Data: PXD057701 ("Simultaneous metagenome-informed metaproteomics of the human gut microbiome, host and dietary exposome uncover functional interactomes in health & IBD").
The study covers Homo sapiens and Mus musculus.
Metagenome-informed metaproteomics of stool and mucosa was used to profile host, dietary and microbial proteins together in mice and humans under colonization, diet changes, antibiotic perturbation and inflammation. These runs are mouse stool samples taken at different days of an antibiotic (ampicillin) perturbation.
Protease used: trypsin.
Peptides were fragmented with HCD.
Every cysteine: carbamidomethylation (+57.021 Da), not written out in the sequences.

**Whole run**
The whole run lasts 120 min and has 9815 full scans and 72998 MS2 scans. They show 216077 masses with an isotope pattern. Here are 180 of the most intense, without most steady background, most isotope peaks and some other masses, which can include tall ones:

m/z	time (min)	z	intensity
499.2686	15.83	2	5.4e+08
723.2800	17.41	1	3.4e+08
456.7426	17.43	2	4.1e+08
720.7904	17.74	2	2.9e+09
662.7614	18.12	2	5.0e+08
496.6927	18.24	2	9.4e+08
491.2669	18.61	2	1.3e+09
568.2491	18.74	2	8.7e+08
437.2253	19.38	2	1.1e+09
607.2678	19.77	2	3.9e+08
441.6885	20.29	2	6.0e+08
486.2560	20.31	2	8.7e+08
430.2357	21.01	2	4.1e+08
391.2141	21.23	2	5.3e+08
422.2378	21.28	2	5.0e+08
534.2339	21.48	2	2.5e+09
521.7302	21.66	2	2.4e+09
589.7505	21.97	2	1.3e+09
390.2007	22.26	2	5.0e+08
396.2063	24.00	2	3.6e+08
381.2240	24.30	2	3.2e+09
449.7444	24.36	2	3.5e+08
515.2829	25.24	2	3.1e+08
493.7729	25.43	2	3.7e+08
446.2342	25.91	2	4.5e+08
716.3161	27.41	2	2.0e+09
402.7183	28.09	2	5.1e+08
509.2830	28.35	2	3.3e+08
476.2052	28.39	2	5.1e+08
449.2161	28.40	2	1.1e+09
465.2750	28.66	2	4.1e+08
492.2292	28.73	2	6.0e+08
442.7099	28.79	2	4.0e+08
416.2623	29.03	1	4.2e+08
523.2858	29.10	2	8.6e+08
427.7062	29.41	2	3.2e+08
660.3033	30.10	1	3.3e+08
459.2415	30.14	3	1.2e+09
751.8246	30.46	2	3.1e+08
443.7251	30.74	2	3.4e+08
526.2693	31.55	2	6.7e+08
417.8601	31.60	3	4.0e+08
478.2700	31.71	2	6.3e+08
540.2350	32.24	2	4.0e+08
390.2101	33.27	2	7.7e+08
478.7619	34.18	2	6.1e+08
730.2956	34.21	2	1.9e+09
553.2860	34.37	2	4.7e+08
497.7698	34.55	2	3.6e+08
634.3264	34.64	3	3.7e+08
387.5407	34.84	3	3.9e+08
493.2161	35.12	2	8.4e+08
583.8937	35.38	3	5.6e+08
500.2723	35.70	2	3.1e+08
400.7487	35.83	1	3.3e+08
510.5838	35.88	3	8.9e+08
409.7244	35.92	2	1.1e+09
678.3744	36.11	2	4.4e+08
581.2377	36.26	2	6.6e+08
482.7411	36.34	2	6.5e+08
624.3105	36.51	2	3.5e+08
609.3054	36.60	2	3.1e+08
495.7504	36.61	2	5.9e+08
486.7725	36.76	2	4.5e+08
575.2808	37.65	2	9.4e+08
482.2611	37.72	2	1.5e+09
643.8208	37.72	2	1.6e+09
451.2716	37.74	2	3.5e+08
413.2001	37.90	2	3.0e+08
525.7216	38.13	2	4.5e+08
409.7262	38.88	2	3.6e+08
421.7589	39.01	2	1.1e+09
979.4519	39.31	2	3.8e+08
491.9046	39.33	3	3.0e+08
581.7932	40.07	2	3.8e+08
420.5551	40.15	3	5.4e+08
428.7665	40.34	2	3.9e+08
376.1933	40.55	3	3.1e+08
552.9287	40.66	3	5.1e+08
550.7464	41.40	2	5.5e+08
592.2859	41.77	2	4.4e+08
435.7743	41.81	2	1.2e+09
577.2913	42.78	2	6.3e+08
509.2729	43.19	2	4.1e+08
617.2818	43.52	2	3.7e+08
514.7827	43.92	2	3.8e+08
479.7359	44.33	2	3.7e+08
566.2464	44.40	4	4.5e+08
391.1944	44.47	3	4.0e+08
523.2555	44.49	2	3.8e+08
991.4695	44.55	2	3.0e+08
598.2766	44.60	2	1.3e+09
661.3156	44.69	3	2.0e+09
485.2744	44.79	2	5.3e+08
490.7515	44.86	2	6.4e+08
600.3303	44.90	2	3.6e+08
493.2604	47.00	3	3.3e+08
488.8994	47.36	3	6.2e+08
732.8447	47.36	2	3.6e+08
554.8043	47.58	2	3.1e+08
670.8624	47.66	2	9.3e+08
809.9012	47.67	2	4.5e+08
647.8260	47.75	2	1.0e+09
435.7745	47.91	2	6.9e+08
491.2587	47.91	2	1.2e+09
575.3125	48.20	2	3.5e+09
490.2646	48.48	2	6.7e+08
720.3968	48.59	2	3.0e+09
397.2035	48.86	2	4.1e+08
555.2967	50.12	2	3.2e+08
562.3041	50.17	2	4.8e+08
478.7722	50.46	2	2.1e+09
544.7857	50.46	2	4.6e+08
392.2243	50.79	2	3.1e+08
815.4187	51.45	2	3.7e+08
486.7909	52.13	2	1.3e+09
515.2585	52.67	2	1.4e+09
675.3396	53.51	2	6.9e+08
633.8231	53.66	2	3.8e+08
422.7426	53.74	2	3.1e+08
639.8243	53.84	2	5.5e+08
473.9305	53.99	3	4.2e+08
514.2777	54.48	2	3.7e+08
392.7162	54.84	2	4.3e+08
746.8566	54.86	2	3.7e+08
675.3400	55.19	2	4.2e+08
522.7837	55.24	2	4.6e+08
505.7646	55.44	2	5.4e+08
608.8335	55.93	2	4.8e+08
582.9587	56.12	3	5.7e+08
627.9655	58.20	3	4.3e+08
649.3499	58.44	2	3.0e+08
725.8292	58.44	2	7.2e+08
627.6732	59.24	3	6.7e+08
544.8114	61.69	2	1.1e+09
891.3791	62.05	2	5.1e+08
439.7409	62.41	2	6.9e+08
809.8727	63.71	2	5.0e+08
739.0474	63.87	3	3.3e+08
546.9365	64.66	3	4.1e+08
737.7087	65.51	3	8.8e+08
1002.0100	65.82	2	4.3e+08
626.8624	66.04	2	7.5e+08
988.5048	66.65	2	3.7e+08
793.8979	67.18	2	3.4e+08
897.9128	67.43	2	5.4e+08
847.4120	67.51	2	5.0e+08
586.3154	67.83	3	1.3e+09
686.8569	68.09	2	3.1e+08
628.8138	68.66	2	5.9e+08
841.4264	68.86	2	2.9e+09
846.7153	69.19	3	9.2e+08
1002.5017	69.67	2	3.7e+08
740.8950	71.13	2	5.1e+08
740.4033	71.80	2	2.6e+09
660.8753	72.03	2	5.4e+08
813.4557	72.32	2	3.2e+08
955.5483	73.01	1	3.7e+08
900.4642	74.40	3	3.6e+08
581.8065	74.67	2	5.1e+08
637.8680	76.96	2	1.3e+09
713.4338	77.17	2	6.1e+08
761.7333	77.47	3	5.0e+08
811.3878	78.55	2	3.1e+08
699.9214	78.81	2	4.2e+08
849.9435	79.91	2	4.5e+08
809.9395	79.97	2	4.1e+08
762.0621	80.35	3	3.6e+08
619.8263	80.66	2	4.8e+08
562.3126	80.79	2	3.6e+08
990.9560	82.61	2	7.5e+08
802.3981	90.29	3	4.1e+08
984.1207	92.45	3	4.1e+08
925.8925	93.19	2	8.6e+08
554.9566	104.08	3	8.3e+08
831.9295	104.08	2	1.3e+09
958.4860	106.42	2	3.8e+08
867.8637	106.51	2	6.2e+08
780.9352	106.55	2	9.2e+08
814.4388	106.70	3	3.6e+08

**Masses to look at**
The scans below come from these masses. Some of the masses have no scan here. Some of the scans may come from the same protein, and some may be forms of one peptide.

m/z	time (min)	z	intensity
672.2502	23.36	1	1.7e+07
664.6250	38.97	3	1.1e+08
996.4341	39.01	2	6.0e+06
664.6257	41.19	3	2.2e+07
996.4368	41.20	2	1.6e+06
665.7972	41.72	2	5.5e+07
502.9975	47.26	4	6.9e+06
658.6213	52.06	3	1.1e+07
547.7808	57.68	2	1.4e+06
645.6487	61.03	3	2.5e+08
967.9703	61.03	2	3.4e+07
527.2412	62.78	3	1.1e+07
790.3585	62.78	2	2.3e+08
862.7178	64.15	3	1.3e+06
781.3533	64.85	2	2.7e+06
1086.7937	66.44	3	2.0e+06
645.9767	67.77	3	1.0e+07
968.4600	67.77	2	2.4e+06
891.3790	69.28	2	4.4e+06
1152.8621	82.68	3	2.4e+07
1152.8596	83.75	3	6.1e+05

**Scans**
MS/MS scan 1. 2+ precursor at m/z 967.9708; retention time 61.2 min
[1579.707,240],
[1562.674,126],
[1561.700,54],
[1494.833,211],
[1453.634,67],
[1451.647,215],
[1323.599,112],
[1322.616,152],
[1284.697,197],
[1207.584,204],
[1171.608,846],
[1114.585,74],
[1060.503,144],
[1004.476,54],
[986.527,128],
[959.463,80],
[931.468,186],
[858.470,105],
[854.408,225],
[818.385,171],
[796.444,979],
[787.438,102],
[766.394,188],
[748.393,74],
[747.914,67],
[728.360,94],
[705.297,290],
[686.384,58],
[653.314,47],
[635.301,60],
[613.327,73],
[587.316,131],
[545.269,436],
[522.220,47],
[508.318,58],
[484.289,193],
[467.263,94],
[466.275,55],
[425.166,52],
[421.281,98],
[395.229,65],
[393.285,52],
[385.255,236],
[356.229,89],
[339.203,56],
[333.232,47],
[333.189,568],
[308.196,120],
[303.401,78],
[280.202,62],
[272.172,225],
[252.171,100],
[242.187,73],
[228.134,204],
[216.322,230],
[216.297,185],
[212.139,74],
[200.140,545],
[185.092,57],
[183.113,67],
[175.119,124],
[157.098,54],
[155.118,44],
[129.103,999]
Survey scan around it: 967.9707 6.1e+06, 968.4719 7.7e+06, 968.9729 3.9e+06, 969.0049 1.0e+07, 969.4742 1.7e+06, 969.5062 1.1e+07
First choice: NLKQEDFELLCPDGTR (prob. 99%)
Assignments:
- y3, 333.189
- a2, 200.140
- y5, 545.269
- y6, 705.297
- y13, 1579.707
- y14 2+, 854.408
- y12, 1451.647
- y10, 1207.584
- b2, 228.134
- b4, 484.289
- y8, 931.468
- y7, 818.385
- y11, 1322.616
- y9, 1060.503
- y13-NH3, 1562.674
- y1, 175.119
- b6, 728.360
- b4-NH3, 467.263
- b3, 356.229
- p-NH3 2+, 959.463
- internal LK, 242.187
- b5, 613.327
- b3-NH3, 339.203
- b4-H2O, 466.275
- y13-H2O, 1561.700
- b8, 1004.476

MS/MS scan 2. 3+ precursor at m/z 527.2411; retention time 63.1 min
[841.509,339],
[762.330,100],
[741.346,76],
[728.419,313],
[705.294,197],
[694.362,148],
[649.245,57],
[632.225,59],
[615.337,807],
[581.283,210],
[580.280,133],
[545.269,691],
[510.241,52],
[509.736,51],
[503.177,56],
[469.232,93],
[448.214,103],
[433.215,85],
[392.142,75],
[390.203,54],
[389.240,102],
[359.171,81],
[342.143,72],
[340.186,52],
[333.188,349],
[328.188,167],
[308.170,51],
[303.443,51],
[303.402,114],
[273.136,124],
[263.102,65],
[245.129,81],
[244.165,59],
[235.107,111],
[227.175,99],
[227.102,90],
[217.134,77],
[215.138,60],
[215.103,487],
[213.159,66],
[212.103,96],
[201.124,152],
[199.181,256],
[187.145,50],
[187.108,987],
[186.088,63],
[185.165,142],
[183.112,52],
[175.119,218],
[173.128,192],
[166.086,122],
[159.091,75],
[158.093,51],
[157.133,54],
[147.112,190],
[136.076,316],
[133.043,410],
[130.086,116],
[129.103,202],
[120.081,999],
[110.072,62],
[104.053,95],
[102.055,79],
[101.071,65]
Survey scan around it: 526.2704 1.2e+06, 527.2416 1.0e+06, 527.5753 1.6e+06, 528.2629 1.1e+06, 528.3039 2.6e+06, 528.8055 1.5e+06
Compared with scan 1, the neutral mass is about 355.23 Da lighter. Shared peaks include scan 1's y1, y3, y5 and y6. Shifted by that mass: scan 1's b8 to 649.245 (b5 here).
First choice: QEDFELLCPDGTR (prob. 99%)
Assignments:
- imm(F), 120.081
- y5, 545.269
- imm(C(cam)), 133.043
- y3, 333.188
- y1, 175.119
- y6, 705.294
- y5 2+, 273.136
- y4, 448.214
- b6, 762.330
- imm(E), 102.055
- internal EDF, 392.142
- a1, 101.071
- b5-NH3, 632.225
- b5, 649.245
- b4-NH3, 503.177
- internal FEL, 390.203
- y1-NH3, 158.093

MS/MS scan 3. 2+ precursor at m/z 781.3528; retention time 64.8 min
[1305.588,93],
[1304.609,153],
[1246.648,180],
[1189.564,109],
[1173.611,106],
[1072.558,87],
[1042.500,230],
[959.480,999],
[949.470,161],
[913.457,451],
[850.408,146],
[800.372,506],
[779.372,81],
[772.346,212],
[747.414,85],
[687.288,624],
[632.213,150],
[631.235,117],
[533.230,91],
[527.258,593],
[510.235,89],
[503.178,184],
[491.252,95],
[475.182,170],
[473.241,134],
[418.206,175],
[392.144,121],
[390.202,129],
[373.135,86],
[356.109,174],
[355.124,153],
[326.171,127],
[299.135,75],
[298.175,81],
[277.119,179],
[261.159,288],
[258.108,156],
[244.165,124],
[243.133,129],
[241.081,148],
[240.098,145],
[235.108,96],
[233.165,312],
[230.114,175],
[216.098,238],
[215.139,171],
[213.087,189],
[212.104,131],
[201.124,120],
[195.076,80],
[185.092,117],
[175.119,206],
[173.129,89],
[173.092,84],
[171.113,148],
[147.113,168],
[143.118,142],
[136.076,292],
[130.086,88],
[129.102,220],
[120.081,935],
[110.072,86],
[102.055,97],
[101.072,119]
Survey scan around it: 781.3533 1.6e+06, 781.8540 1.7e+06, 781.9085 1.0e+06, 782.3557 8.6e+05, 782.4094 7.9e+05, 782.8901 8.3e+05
Against scan 2, the neutral mass is about 18.01 Da lighter. Shared peaks include scan 2's y1. Shifted by that mass: that scan's y5 to 527.258, y6 to 687.288.
First choice: QEDFELLCPD(-h2o)GTR (prob. 50%); else QEDFELLCPDGT(-h2o)R (prob. 35%)
Assignments (top candidate):
- imm(F), 120.081
- y6, 687.288
- y5, 527.258
- y7, 800.372
- y8, 913.457
- y9, 1042.500
- p-H2O 2+, 772.346
- y1, 175.119
- b4-NH3, 503.178
- internal FE, 277.119
- a2, 230.114
- b3-NH3, 356.109
- internal EL-CO, 215.139
- b2, 258.108
- y11, 1304.609
- b3-H2O, 355.124
- b5-NH3, 632.213
- b2-NH3, 241.081
- b2-H2O, 240.098
- internal EL, 243.133
- internal FEL, 390.202
- internal EDF, 392.144
- a1, 101.072
- b5-H2O, 631.235
- y10, 1189.564
- imm(E), 102.055
- y5-NH3, 510.235
- b3, 373.135
- internal PD(-h2o), 195.076

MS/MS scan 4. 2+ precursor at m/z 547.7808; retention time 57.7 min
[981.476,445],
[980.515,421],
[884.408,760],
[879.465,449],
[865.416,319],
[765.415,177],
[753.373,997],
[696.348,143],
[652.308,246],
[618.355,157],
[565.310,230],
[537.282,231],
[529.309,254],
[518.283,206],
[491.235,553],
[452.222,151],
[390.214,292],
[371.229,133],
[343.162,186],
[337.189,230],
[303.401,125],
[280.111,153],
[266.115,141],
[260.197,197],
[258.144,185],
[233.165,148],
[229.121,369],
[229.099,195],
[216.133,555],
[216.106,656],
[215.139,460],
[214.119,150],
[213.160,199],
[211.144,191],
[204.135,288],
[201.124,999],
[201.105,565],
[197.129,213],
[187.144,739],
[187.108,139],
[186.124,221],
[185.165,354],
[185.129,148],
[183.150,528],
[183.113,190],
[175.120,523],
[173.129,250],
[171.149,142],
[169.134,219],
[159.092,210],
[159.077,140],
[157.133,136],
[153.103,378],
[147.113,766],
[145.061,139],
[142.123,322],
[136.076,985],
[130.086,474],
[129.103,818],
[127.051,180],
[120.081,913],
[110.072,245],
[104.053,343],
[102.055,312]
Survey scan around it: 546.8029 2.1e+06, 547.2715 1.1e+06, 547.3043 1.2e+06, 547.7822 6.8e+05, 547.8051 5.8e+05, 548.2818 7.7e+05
First choice: IPMGMLYNR (prob. 99%)
Assignments:
- y6, 753.373
- imm(Y), 136.076
- y7, 884.408
- y8 2+, 491.235
- a2, 183.150
- y1, 175.120
- y8, 981.476
- imm(M), 104.053
- y4, 565.310
- b2, 211.144
- y3, 452.222
- y5, 696.348

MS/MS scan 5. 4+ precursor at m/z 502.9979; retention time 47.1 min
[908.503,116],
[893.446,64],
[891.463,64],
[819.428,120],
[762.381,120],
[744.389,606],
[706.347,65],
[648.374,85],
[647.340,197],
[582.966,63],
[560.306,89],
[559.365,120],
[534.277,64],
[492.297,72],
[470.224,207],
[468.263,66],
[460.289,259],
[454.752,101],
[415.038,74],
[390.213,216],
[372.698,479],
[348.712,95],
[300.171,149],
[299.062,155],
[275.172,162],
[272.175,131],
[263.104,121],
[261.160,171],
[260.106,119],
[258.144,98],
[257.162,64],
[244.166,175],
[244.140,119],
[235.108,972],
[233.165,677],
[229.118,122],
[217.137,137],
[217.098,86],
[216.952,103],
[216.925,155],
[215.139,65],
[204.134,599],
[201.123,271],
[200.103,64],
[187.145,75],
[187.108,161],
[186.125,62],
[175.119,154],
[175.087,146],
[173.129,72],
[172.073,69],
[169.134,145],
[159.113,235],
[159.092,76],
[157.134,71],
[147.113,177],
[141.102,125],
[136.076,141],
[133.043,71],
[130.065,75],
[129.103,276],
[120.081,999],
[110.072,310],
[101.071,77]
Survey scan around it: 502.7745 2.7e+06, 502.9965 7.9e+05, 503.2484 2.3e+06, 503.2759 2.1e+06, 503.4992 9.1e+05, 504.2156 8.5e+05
First choice: DFASCHLAQAPN(deam)HVVVSR (prob. 75%)
Assignments:
- imm(F), 120.081
- a2, 235.108
- imm(H), 110.072
- y4, 460.289
- y1, 175.119
- b2, 263.104
- y5, 559.365
- y2-H2O, 244.140
- y8, 908.503
- y8 2+, 454.752
- y6 2+, 348.712
- imm(Q), 101.071
- imm(C(cam)), 133.043
- y8-NH3, 891.463
- y16 3+, 582.966

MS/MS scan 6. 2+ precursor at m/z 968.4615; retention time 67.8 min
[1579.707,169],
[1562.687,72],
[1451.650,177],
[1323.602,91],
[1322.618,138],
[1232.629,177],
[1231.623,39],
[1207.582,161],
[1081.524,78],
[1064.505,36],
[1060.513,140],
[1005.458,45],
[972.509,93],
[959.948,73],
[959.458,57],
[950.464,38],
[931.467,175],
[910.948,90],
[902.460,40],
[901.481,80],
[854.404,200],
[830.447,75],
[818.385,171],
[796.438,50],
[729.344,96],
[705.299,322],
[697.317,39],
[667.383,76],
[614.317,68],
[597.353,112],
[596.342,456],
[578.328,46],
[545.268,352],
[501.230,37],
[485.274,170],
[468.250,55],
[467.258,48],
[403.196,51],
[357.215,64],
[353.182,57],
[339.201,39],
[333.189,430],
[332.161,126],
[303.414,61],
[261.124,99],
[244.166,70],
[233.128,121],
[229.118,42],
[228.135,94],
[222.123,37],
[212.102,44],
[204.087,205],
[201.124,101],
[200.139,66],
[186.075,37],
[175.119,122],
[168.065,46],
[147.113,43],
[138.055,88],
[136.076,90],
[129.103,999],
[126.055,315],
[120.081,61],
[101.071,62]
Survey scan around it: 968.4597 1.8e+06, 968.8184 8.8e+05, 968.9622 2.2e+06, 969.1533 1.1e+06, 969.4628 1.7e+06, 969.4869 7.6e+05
Relative to scan 1, the neutral mass is about 0.98 Da heavier. Shared peaks include scan 1's y7, y8, y9, y10, y11, y12, y13 and y14 2+. Moved by the same mass: scan 1's b2 to 229.118, b3 to 357.215, b4 to 485.274, b5 to 614.317, b6 to 729.344.
First choice: N(deam)LKQEDFELLCPDGTR (prob. 99%)
Assignments:
- y3, 333.189
- y5, 545.268
- y6, 705.299
- y14 2+, 854.404
- y12, 1451.650
- y8, 931.467
- y7, 818.385
- b4, 485.274
- y13, 1579.707
- y10, 1207.582
- y9, 1060.513
- y11, 1322.618
- y1, 175.119
- a2, 201.124
- b6, 729.344
- y15 2+, 910.948
- p-NH3 2+, 959.948
- y13-NH3, 1562.687
- b5, 614.317
- b3, 357.215
- imm(Q), 101.071
- imm(F), 120.081
- p-H2O 2+, 959.458
- b4-NH3, 468.250
- b4-H2O, 467.258
- b8, 1005.458
- b2, 229.118
- b3-H2O, 339.201
- b10, 1231.623
- internal KQED, 501.230

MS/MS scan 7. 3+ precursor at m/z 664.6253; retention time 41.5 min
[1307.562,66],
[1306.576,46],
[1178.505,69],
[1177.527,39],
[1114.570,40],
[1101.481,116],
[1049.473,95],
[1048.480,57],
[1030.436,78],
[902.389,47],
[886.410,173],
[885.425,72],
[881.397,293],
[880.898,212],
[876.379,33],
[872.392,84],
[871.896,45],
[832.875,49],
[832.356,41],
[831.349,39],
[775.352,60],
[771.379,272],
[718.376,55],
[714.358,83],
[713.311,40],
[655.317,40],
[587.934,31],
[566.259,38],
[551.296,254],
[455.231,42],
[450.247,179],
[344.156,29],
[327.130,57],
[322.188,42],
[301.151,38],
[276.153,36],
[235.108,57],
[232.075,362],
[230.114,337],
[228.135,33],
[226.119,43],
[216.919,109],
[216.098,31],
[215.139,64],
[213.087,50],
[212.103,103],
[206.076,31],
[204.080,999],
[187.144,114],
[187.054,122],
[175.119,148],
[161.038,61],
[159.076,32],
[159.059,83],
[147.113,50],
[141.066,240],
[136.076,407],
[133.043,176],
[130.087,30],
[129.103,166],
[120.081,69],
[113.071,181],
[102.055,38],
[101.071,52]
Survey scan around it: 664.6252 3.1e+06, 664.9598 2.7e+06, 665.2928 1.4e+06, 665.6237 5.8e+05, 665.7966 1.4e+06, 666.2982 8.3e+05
First choice: CAPNNKEEYN(deam)GYTGAFR (prob. 90%); else CAPNN(deam)KEEYNGYTGAFR (prob. 5%)
Assignments (top candidate):
- a2, 204.080
- imm(Y), 136.076
- b2, 232.075
- internal TGA, 230.114
- y15 2+ iso1, 881.397
- y7, 771.379
- y5, 551.296
- internal TG-H2O, 141.066
- y15 2+, 880.898
- y4, 450.247
- a1, 133.043
- y8, 886.410
- y1, 175.119
- internal PN, 212.103
- y9, 1049.473
- y15-NH3 2+, 872.392
- y6, 714.358
- y10, 1178.505
- imm(F), 120.081
- y11, 1307.562
- y13 2+, 775.352
- y15-H2O 2+, 871.896
- y2, 322.188
- imm(E), 102.055
- y5 2+, 276.153
- internal TG, 159.076

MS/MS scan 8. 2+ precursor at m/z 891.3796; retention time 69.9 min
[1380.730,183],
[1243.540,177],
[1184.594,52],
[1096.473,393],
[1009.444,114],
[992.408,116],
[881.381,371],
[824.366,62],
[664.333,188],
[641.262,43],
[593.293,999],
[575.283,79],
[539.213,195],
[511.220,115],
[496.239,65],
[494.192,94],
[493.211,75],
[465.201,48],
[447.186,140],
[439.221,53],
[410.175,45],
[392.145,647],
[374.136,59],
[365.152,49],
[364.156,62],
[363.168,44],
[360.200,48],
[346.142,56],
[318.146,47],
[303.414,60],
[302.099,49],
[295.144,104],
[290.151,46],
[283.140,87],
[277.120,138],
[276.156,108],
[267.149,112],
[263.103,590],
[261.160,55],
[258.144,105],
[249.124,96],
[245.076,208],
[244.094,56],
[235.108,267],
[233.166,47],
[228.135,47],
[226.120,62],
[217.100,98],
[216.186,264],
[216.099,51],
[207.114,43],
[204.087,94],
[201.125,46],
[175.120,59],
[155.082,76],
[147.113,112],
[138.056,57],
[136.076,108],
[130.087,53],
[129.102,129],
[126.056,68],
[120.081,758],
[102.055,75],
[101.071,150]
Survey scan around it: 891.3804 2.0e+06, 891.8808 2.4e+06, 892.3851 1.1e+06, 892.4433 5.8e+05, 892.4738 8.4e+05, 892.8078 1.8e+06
First choice: FDEFFSQGCAPGYEK (prob. 99%)
Assignments:
- y5, 593.293
- imm(F), 120.081
- b3, 392.145
- b2, 263.103
- y10, 1096.473
- y8, 881.381
- a2, 235.108
- internal DE, 245.076
- b4, 539.213
- y6, 664.333
- y11, 1243.540
- imm(Q), 101.071
- internal PGYE, 447.186
- internal EF, 277.120
- y1-H2O, 129.102
- y9-NH3, 992.408
- a4, 511.220
- y9, 1009.444
- y1, 147.113
- internal FF-CO, 267.149
- imm(Y), 136.076
- y2, 276.156
- y2-H2O, 258.144
- internal FF, 295.144
- internal EF-CO, 249.124
- y5-H2O, 575.283
- internal PG, 155.082
- imm(E), 102.055
- y4, 496.239
- y7, 824.366
- internal APG, 226.120
- b3-H2O, 374.136
- y3, 439.221
- y1-NH3, 130.087
- internal SQ, 216.099
- internal PGY, 318.146
- internal FSQ, 363.168

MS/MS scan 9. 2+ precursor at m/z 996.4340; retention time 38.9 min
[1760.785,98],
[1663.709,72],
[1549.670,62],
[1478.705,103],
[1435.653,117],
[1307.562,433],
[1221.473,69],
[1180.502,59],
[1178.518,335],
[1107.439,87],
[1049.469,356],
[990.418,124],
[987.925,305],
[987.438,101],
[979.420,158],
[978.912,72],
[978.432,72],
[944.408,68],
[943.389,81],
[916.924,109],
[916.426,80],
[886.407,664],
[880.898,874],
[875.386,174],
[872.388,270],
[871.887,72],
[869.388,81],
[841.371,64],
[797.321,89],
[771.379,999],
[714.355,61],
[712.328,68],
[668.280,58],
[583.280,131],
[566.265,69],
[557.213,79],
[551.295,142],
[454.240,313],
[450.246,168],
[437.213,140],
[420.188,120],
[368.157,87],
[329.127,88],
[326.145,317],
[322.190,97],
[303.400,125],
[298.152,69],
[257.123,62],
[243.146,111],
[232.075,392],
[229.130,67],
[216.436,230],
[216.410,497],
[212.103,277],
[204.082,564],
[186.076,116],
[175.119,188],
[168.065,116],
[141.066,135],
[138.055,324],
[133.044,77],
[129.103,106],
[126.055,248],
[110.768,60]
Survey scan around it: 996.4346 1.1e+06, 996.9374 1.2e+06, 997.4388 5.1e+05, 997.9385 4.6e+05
The same neutral mass as scan 7, at another charge, but 3 min earlier. Shared peaks include scan 7's y5, y6, y7, y8, y9, y10, y11 and y15 2+.
First choice: CAPNNKEEYN(deam)GYTGAFR (prob. 99%)
Assignments:
- y7, 771.379
- y15 2+, 880.898
- y8, 886.407
- a2, 204.082
- y11, 1307.562
- b2, 232.075
- y9, 1049.469
- y10, 1178.518
- internal PNN, 326.145
- internal PNNK, 454.240
- p-NH3 2+, 987.925
- internal PN, 212.103
- y15-NH3 2+, 872.388
- y1, 175.119
- y4, 450.246
- y5, 551.295
- internal PNNKE, 583.280
- y12, 1435.653
- internal NK, 243.146
- y16 2+ iso1, 916.924
- p-H2O 2+, 987.438
- y15, 1760.785
- y2, 322.190
- b7-NH3, 797.321
- b3, 329.127
- b8, 943.389
- y8-NH3, 869.388
- y16 2+, 916.426
- b5, 557.213
- a1, 133.044
- y15-H2O 2+, 871.887
- b10, 1221.473
- internal PNNKEE, 712.328
- y13, 1549.670
- y6, 714.355
- b6-NH3, 668.280

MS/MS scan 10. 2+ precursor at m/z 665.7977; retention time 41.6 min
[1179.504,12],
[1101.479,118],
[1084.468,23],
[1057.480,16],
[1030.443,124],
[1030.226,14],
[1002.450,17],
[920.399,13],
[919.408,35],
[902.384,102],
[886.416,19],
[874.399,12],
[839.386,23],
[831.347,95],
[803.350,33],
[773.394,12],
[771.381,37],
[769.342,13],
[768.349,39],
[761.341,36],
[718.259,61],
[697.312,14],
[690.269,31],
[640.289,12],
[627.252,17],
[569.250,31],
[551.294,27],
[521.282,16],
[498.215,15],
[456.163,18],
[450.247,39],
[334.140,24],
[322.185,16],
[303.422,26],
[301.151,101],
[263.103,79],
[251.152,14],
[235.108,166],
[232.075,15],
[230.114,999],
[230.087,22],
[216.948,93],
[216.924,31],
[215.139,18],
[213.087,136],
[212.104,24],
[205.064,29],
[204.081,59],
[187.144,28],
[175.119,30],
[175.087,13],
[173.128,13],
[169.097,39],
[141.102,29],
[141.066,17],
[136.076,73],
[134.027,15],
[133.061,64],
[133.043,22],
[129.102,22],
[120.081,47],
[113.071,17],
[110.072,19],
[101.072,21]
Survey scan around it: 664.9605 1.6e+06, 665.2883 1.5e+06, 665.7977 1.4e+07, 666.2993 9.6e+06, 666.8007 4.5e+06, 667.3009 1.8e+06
First choice: DFASCHLAQAPN (prob. 99%)
Assignments:
- y2, 230.114
- a2, 235.108
- y2-NH3, 213.087
- b9, 1030.443
- b10, 1101.479
- b8, 902.384
- y3, 301.151
- b7, 831.347
- b2, 263.103
- y1, 133.061
- b6, 718.259
- imm(F), 120.081
- internal AP, 169.097
- internal HLAQ, 450.247
- a7, 803.350
- a6, 690.269
- internal AP-CO, 141.102
- y2-H2O, 212.104
- b3, 334.140
- imm(C(cam)), 133.043
- imm(Q), 101.072
- imm(H), 110.072
- internal ASCH, 456.163
- a9, 1002.450
- internal HLA, 322.185
- internal SCHL, 498.215
- internal HL, 251.152

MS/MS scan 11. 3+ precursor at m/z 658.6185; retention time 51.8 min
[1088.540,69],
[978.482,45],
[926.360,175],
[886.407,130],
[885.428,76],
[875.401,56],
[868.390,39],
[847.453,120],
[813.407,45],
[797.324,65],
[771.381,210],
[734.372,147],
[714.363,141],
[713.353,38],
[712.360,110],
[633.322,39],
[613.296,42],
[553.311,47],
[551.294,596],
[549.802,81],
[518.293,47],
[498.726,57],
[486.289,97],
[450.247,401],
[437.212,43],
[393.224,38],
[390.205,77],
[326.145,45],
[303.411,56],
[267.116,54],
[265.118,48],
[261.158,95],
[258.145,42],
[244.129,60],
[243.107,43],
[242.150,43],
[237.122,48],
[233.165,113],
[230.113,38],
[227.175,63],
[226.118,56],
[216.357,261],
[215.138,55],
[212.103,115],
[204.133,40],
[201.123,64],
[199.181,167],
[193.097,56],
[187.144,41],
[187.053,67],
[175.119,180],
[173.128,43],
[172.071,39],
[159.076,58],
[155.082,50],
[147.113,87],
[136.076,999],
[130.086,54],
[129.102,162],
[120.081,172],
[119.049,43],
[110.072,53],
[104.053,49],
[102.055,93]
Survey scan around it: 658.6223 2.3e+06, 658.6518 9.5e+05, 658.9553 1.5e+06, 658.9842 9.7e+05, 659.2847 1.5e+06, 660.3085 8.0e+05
First choice: CAPN(-nh3)NKEEYNGYTGAFR (prob. 35%); else CAPNN(-nh3)KEEYNGYTGAFR (prob. 35%)
Assignments (top candidate):
- imm(Y), 136.076
- y5, 551.294
- y4, 450.247
- y7, 771.381
- y1, 175.119
- b8, 926.360
- imm(F), 120.081
- y6, 714.363
- internal TGA-H2O, 212.103
- imm(E), 102.055
- y8, 885.428
- b7, 797.324
- internal TG, 159.076
- internal YT-CO, 237.122
- internal YT, 265.118
- internal PN(-nh3)NK, 437.212
- internal KE, 258.145
- internal NG, 172.071
- y8-NH3, 868.390
- internal TGA, 230.113
- y3, 393.224

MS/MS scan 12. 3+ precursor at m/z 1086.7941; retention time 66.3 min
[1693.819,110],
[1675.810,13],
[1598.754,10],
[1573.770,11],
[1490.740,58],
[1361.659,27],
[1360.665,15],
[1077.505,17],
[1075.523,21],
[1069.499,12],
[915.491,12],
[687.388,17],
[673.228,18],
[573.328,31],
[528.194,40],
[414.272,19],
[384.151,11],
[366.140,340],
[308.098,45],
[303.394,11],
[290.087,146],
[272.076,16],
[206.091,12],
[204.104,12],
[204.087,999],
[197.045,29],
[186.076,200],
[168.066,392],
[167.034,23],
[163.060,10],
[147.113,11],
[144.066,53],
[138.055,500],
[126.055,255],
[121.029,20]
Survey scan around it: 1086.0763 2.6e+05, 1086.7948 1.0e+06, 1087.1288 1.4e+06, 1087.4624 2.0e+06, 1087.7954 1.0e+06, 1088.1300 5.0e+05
First choice: N(HexNAc4Hex4NeuGc1)STLCDLCIGPLK (prob. 90%)
Assignments:
- oxonium HexNAc, 204.087
- oxonium HexNAc fragment, 138.055
- oxonium HexNAc-2H2O, 168.066
- oxonium HexHexNAc, 366.140
- oxonium HexNAc-H2O, 186.076
- oxonium NeuGc-H2O, 290.087
- Y1, 1693.819
- Y0, 1490.740
- oxonium HexNAc fragment, 144.066
- oxonium NeuGc, 308.098
- oxonium Hex2HexNAc, 528.194
- y9, 1075.523
- y4, 414.272
- y6, 687.388
- y8, 915.491
- y1, 147.113

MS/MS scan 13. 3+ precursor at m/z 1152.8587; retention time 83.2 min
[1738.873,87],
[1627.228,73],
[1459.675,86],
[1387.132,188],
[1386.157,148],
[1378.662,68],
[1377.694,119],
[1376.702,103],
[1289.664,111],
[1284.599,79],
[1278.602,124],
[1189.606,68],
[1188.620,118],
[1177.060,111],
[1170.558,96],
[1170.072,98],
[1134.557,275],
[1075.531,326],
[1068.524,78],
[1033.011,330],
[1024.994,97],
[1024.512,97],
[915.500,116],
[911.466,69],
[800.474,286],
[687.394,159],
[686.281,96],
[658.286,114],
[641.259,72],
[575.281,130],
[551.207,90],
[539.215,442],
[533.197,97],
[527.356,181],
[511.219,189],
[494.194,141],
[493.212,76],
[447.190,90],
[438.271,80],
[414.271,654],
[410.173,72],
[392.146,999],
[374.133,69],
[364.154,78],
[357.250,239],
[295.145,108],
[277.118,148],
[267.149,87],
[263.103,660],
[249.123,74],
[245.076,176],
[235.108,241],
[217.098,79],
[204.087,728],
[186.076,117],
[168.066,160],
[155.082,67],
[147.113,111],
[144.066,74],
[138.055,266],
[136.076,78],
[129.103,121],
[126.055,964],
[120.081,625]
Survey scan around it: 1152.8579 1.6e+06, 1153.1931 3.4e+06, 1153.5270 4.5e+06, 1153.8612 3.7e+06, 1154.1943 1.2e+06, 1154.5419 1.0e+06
Relative to scan 8, this peptide measures about 1674.81 Da heavier. Recurring here: that scan's b2, b3, b4 and y1.
First choice: FDEFFSQGCAPGYEKN(hexnac)STLCDLCIGPLK (prob. 85%)
Assignments:
- b3, 392.146
- b2, 263.103
- y4, 414.271
- imm(F), 120.081
- b4, 539.215
- y9, 1075.531
- y7, 800.474
- y18 2+, 1134.557
- a2, 235.108
- y3, 357.250
- a4, 511.219
- y5, 527.356
- internal DE, 245.076
- y6, 687.394
- y23 2+, 1386.157
- internal EF, 277.118
- internal PGYEK, 575.281
- y21 2+, 1278.602
- y1-H2O, 129.103
- y12 iso1, 1377.694
- y10, 1188.620
- y8, 915.500
- a5, 658.286
- y1, 147.113
- y11, 1289.664
- internal FF, 295.145
- y12, 1376.702
- y19 2+, 1170.072
- b5, 686.281
- internal PGYE, 447.190
- internal FF-CO, 267.149
- y24 2+, 1459.675
- imm(Y), 136.076
- a3, 364.154
- internal EF-CO, 249.123
- y14 2+, 911.466
- b3-H2O, 374.133
- internal PG, 155.082

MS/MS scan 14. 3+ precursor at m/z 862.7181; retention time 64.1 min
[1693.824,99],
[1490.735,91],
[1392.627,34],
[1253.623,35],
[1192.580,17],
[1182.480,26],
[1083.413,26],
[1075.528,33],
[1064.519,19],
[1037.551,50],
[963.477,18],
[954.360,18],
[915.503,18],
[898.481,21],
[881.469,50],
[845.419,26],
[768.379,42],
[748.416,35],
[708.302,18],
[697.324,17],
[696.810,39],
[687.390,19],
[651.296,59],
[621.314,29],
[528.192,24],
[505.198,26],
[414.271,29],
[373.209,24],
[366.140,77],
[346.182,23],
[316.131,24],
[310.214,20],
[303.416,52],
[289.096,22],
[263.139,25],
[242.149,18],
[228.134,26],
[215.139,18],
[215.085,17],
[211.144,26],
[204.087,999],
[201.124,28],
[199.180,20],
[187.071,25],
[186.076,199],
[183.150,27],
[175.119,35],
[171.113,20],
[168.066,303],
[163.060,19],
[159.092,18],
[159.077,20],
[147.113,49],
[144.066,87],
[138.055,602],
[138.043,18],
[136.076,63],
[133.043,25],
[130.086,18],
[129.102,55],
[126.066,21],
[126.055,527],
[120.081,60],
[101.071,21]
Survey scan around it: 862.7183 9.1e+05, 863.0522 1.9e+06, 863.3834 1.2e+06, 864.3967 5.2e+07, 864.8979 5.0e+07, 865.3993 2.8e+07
First choice: N(HexNAc3Hex3)STLCDLCIGPLK (prob. 90%)
Assignments:
- oxonium HexNAc, 204.087
- oxonium HexNAc fragment, 138.055
- oxonium HexNAc-2H2O, 168.066
- oxonium HexNAc-H2O, 186.076
- Y1, 1693.824
- Y0, 1490.735
- oxonium HexNAc fragment, 144.066
- oxonium HexHexNAc, 366.140
- y1-H2O, 129.102
- y1, 147.113
- y9, 1075.528
- y4, 414.271
- internal PL-CO, 183.150
- internal PL, 211.144
- imm(C(cam)), 133.043
- oxonium Hex2HexNAc, 528.192
- internal IG, 171.113
- y6, 687.390
- y8, 915.503
- internal TL, 215.139
- y1-NH3, 130.086

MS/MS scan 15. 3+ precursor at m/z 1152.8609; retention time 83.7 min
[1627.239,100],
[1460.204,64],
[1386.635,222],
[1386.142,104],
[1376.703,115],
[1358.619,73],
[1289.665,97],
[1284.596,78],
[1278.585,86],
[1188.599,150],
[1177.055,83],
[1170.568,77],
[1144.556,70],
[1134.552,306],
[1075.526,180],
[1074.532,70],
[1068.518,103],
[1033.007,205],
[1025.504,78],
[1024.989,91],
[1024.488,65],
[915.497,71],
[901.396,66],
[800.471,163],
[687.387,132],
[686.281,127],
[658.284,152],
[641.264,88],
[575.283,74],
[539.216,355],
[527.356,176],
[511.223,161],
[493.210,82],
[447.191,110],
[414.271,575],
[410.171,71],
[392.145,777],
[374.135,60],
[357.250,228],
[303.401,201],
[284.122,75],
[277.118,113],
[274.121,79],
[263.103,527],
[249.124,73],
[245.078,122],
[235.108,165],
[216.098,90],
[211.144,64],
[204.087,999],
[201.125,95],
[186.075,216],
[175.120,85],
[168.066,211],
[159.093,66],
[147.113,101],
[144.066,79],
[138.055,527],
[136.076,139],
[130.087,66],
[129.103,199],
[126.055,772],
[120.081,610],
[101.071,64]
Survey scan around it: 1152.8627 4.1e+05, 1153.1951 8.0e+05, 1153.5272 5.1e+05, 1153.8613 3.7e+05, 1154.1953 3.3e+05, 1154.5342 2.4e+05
First choice: FDEFFS(hexnac)QGCAPGYEKNSTLCDLCIGPLK (prob. 40%); else FDEFFSQGCAPGYEKN(hexnac)STLCDLCIGPLK (prob. 40%)
Assignments (top candidate):
- b3, 392.145
- imm(F), 120.081
- y4, 414.271
- b2, 263.103
- b4, 539.216
- y3, 357.250
- y23 2+ iso1, 1386.635
- y18 2+, 1033.007
- y1-H2O, 129.103
- y9, 1075.526
- y5, 527.356
- a2, 235.108
- y7, 800.471
- a4, 511.223
- a5, 658.284
- y10, 1188.599
- imm(Y), 136.076
- y6, 687.387
- b5, 686.281
- internal DE, 245.078
- y12, 1376.703
- internal EF, 277.118
- internal PGYE, 447.191
- y23 2+, 1386.142
- y19 2+, 1068.518
- y1, 147.113
- y11, 1289.665
- y18-NH3 2+ iso1, 1024.989
- y21 2+, 1177.055
- internal LC, 274.121
- internal PGYEK, 575.283
- internal EF-CO, 249.124
- y8, 915.497
- y1-NH3, 130.087
- y18-NH3 2+, 1024.488
- imm(Q), 101.071
- internal PL, 211.144
- b3-H2O, 374.135

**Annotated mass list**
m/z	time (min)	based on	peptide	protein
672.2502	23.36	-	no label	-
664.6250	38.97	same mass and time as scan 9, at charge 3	CAPNNKEEYN(deam)GYTGAFR	Tf
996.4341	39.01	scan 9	CAPNNKEEYN(deam)GYTGAFR	Tf
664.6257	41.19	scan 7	CAPNNKEEYN(deam)GYTGAFR (site uncertain)	Tf
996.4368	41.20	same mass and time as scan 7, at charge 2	CAPNNKEEYN(deam)GYTGAFR (site uncertain)	Tf
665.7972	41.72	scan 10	DFASCHLAQAPN	Tf
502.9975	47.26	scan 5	DFASCHLAQAPN(deam)HVVVSR (uncertain)	Tf, if the peptide is right
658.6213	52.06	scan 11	CAPN(-nh3)NKEEYNGYTGAFR (only a guess)	Tf, if the peptide is right
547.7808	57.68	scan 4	IPMGMLYNR	Tf
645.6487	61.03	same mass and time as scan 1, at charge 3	NLKQEDFELLCPDGTR	Tf
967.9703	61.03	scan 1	NLKQEDFELLCPDGTR	Tf
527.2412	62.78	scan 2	QEDFELLCPDGTR	Tf
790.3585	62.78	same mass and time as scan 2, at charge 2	QEDFELLCPDGTR	Tf
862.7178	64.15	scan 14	N(HexNAc3Hex3)STLCDLCIGPLK	Tf
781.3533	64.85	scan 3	QEDFELLCPD(-h2o)GTR (site uncertain)	Tf
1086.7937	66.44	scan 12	N(HexNAc4Hex4NeuGc1)STLCDLCIGPLK	Tf
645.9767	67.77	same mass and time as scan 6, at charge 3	N(deam)LKQEDFELLCPDGTR	Tf
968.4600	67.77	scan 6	N(deam)LKQEDFELLCPDGTR	Tf
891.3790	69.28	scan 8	FDEFFSQGCAPGYEK	Tf
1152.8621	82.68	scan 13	FDEFFSQGCAPGYEKN(hexnac)STLCDLCIGPLK	Tf
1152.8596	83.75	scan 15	FDEFFS(hexnac)QGCAPGYEKNSTLCDLCIGPLK (only a guess)	Tf, if the peptide is right

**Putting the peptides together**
- Scans 1, 2, 3, 4, 6, 7, 8, 9, 10, 12, 13 and 14: 8 peptides of Serotransferrin (Tf, Q921I1, Mus musculus). These scans cover residues 484-492, 498-542, 573-588 and 593-604 of its 697 residues. Scans 5, 11 and 15 may belong here too.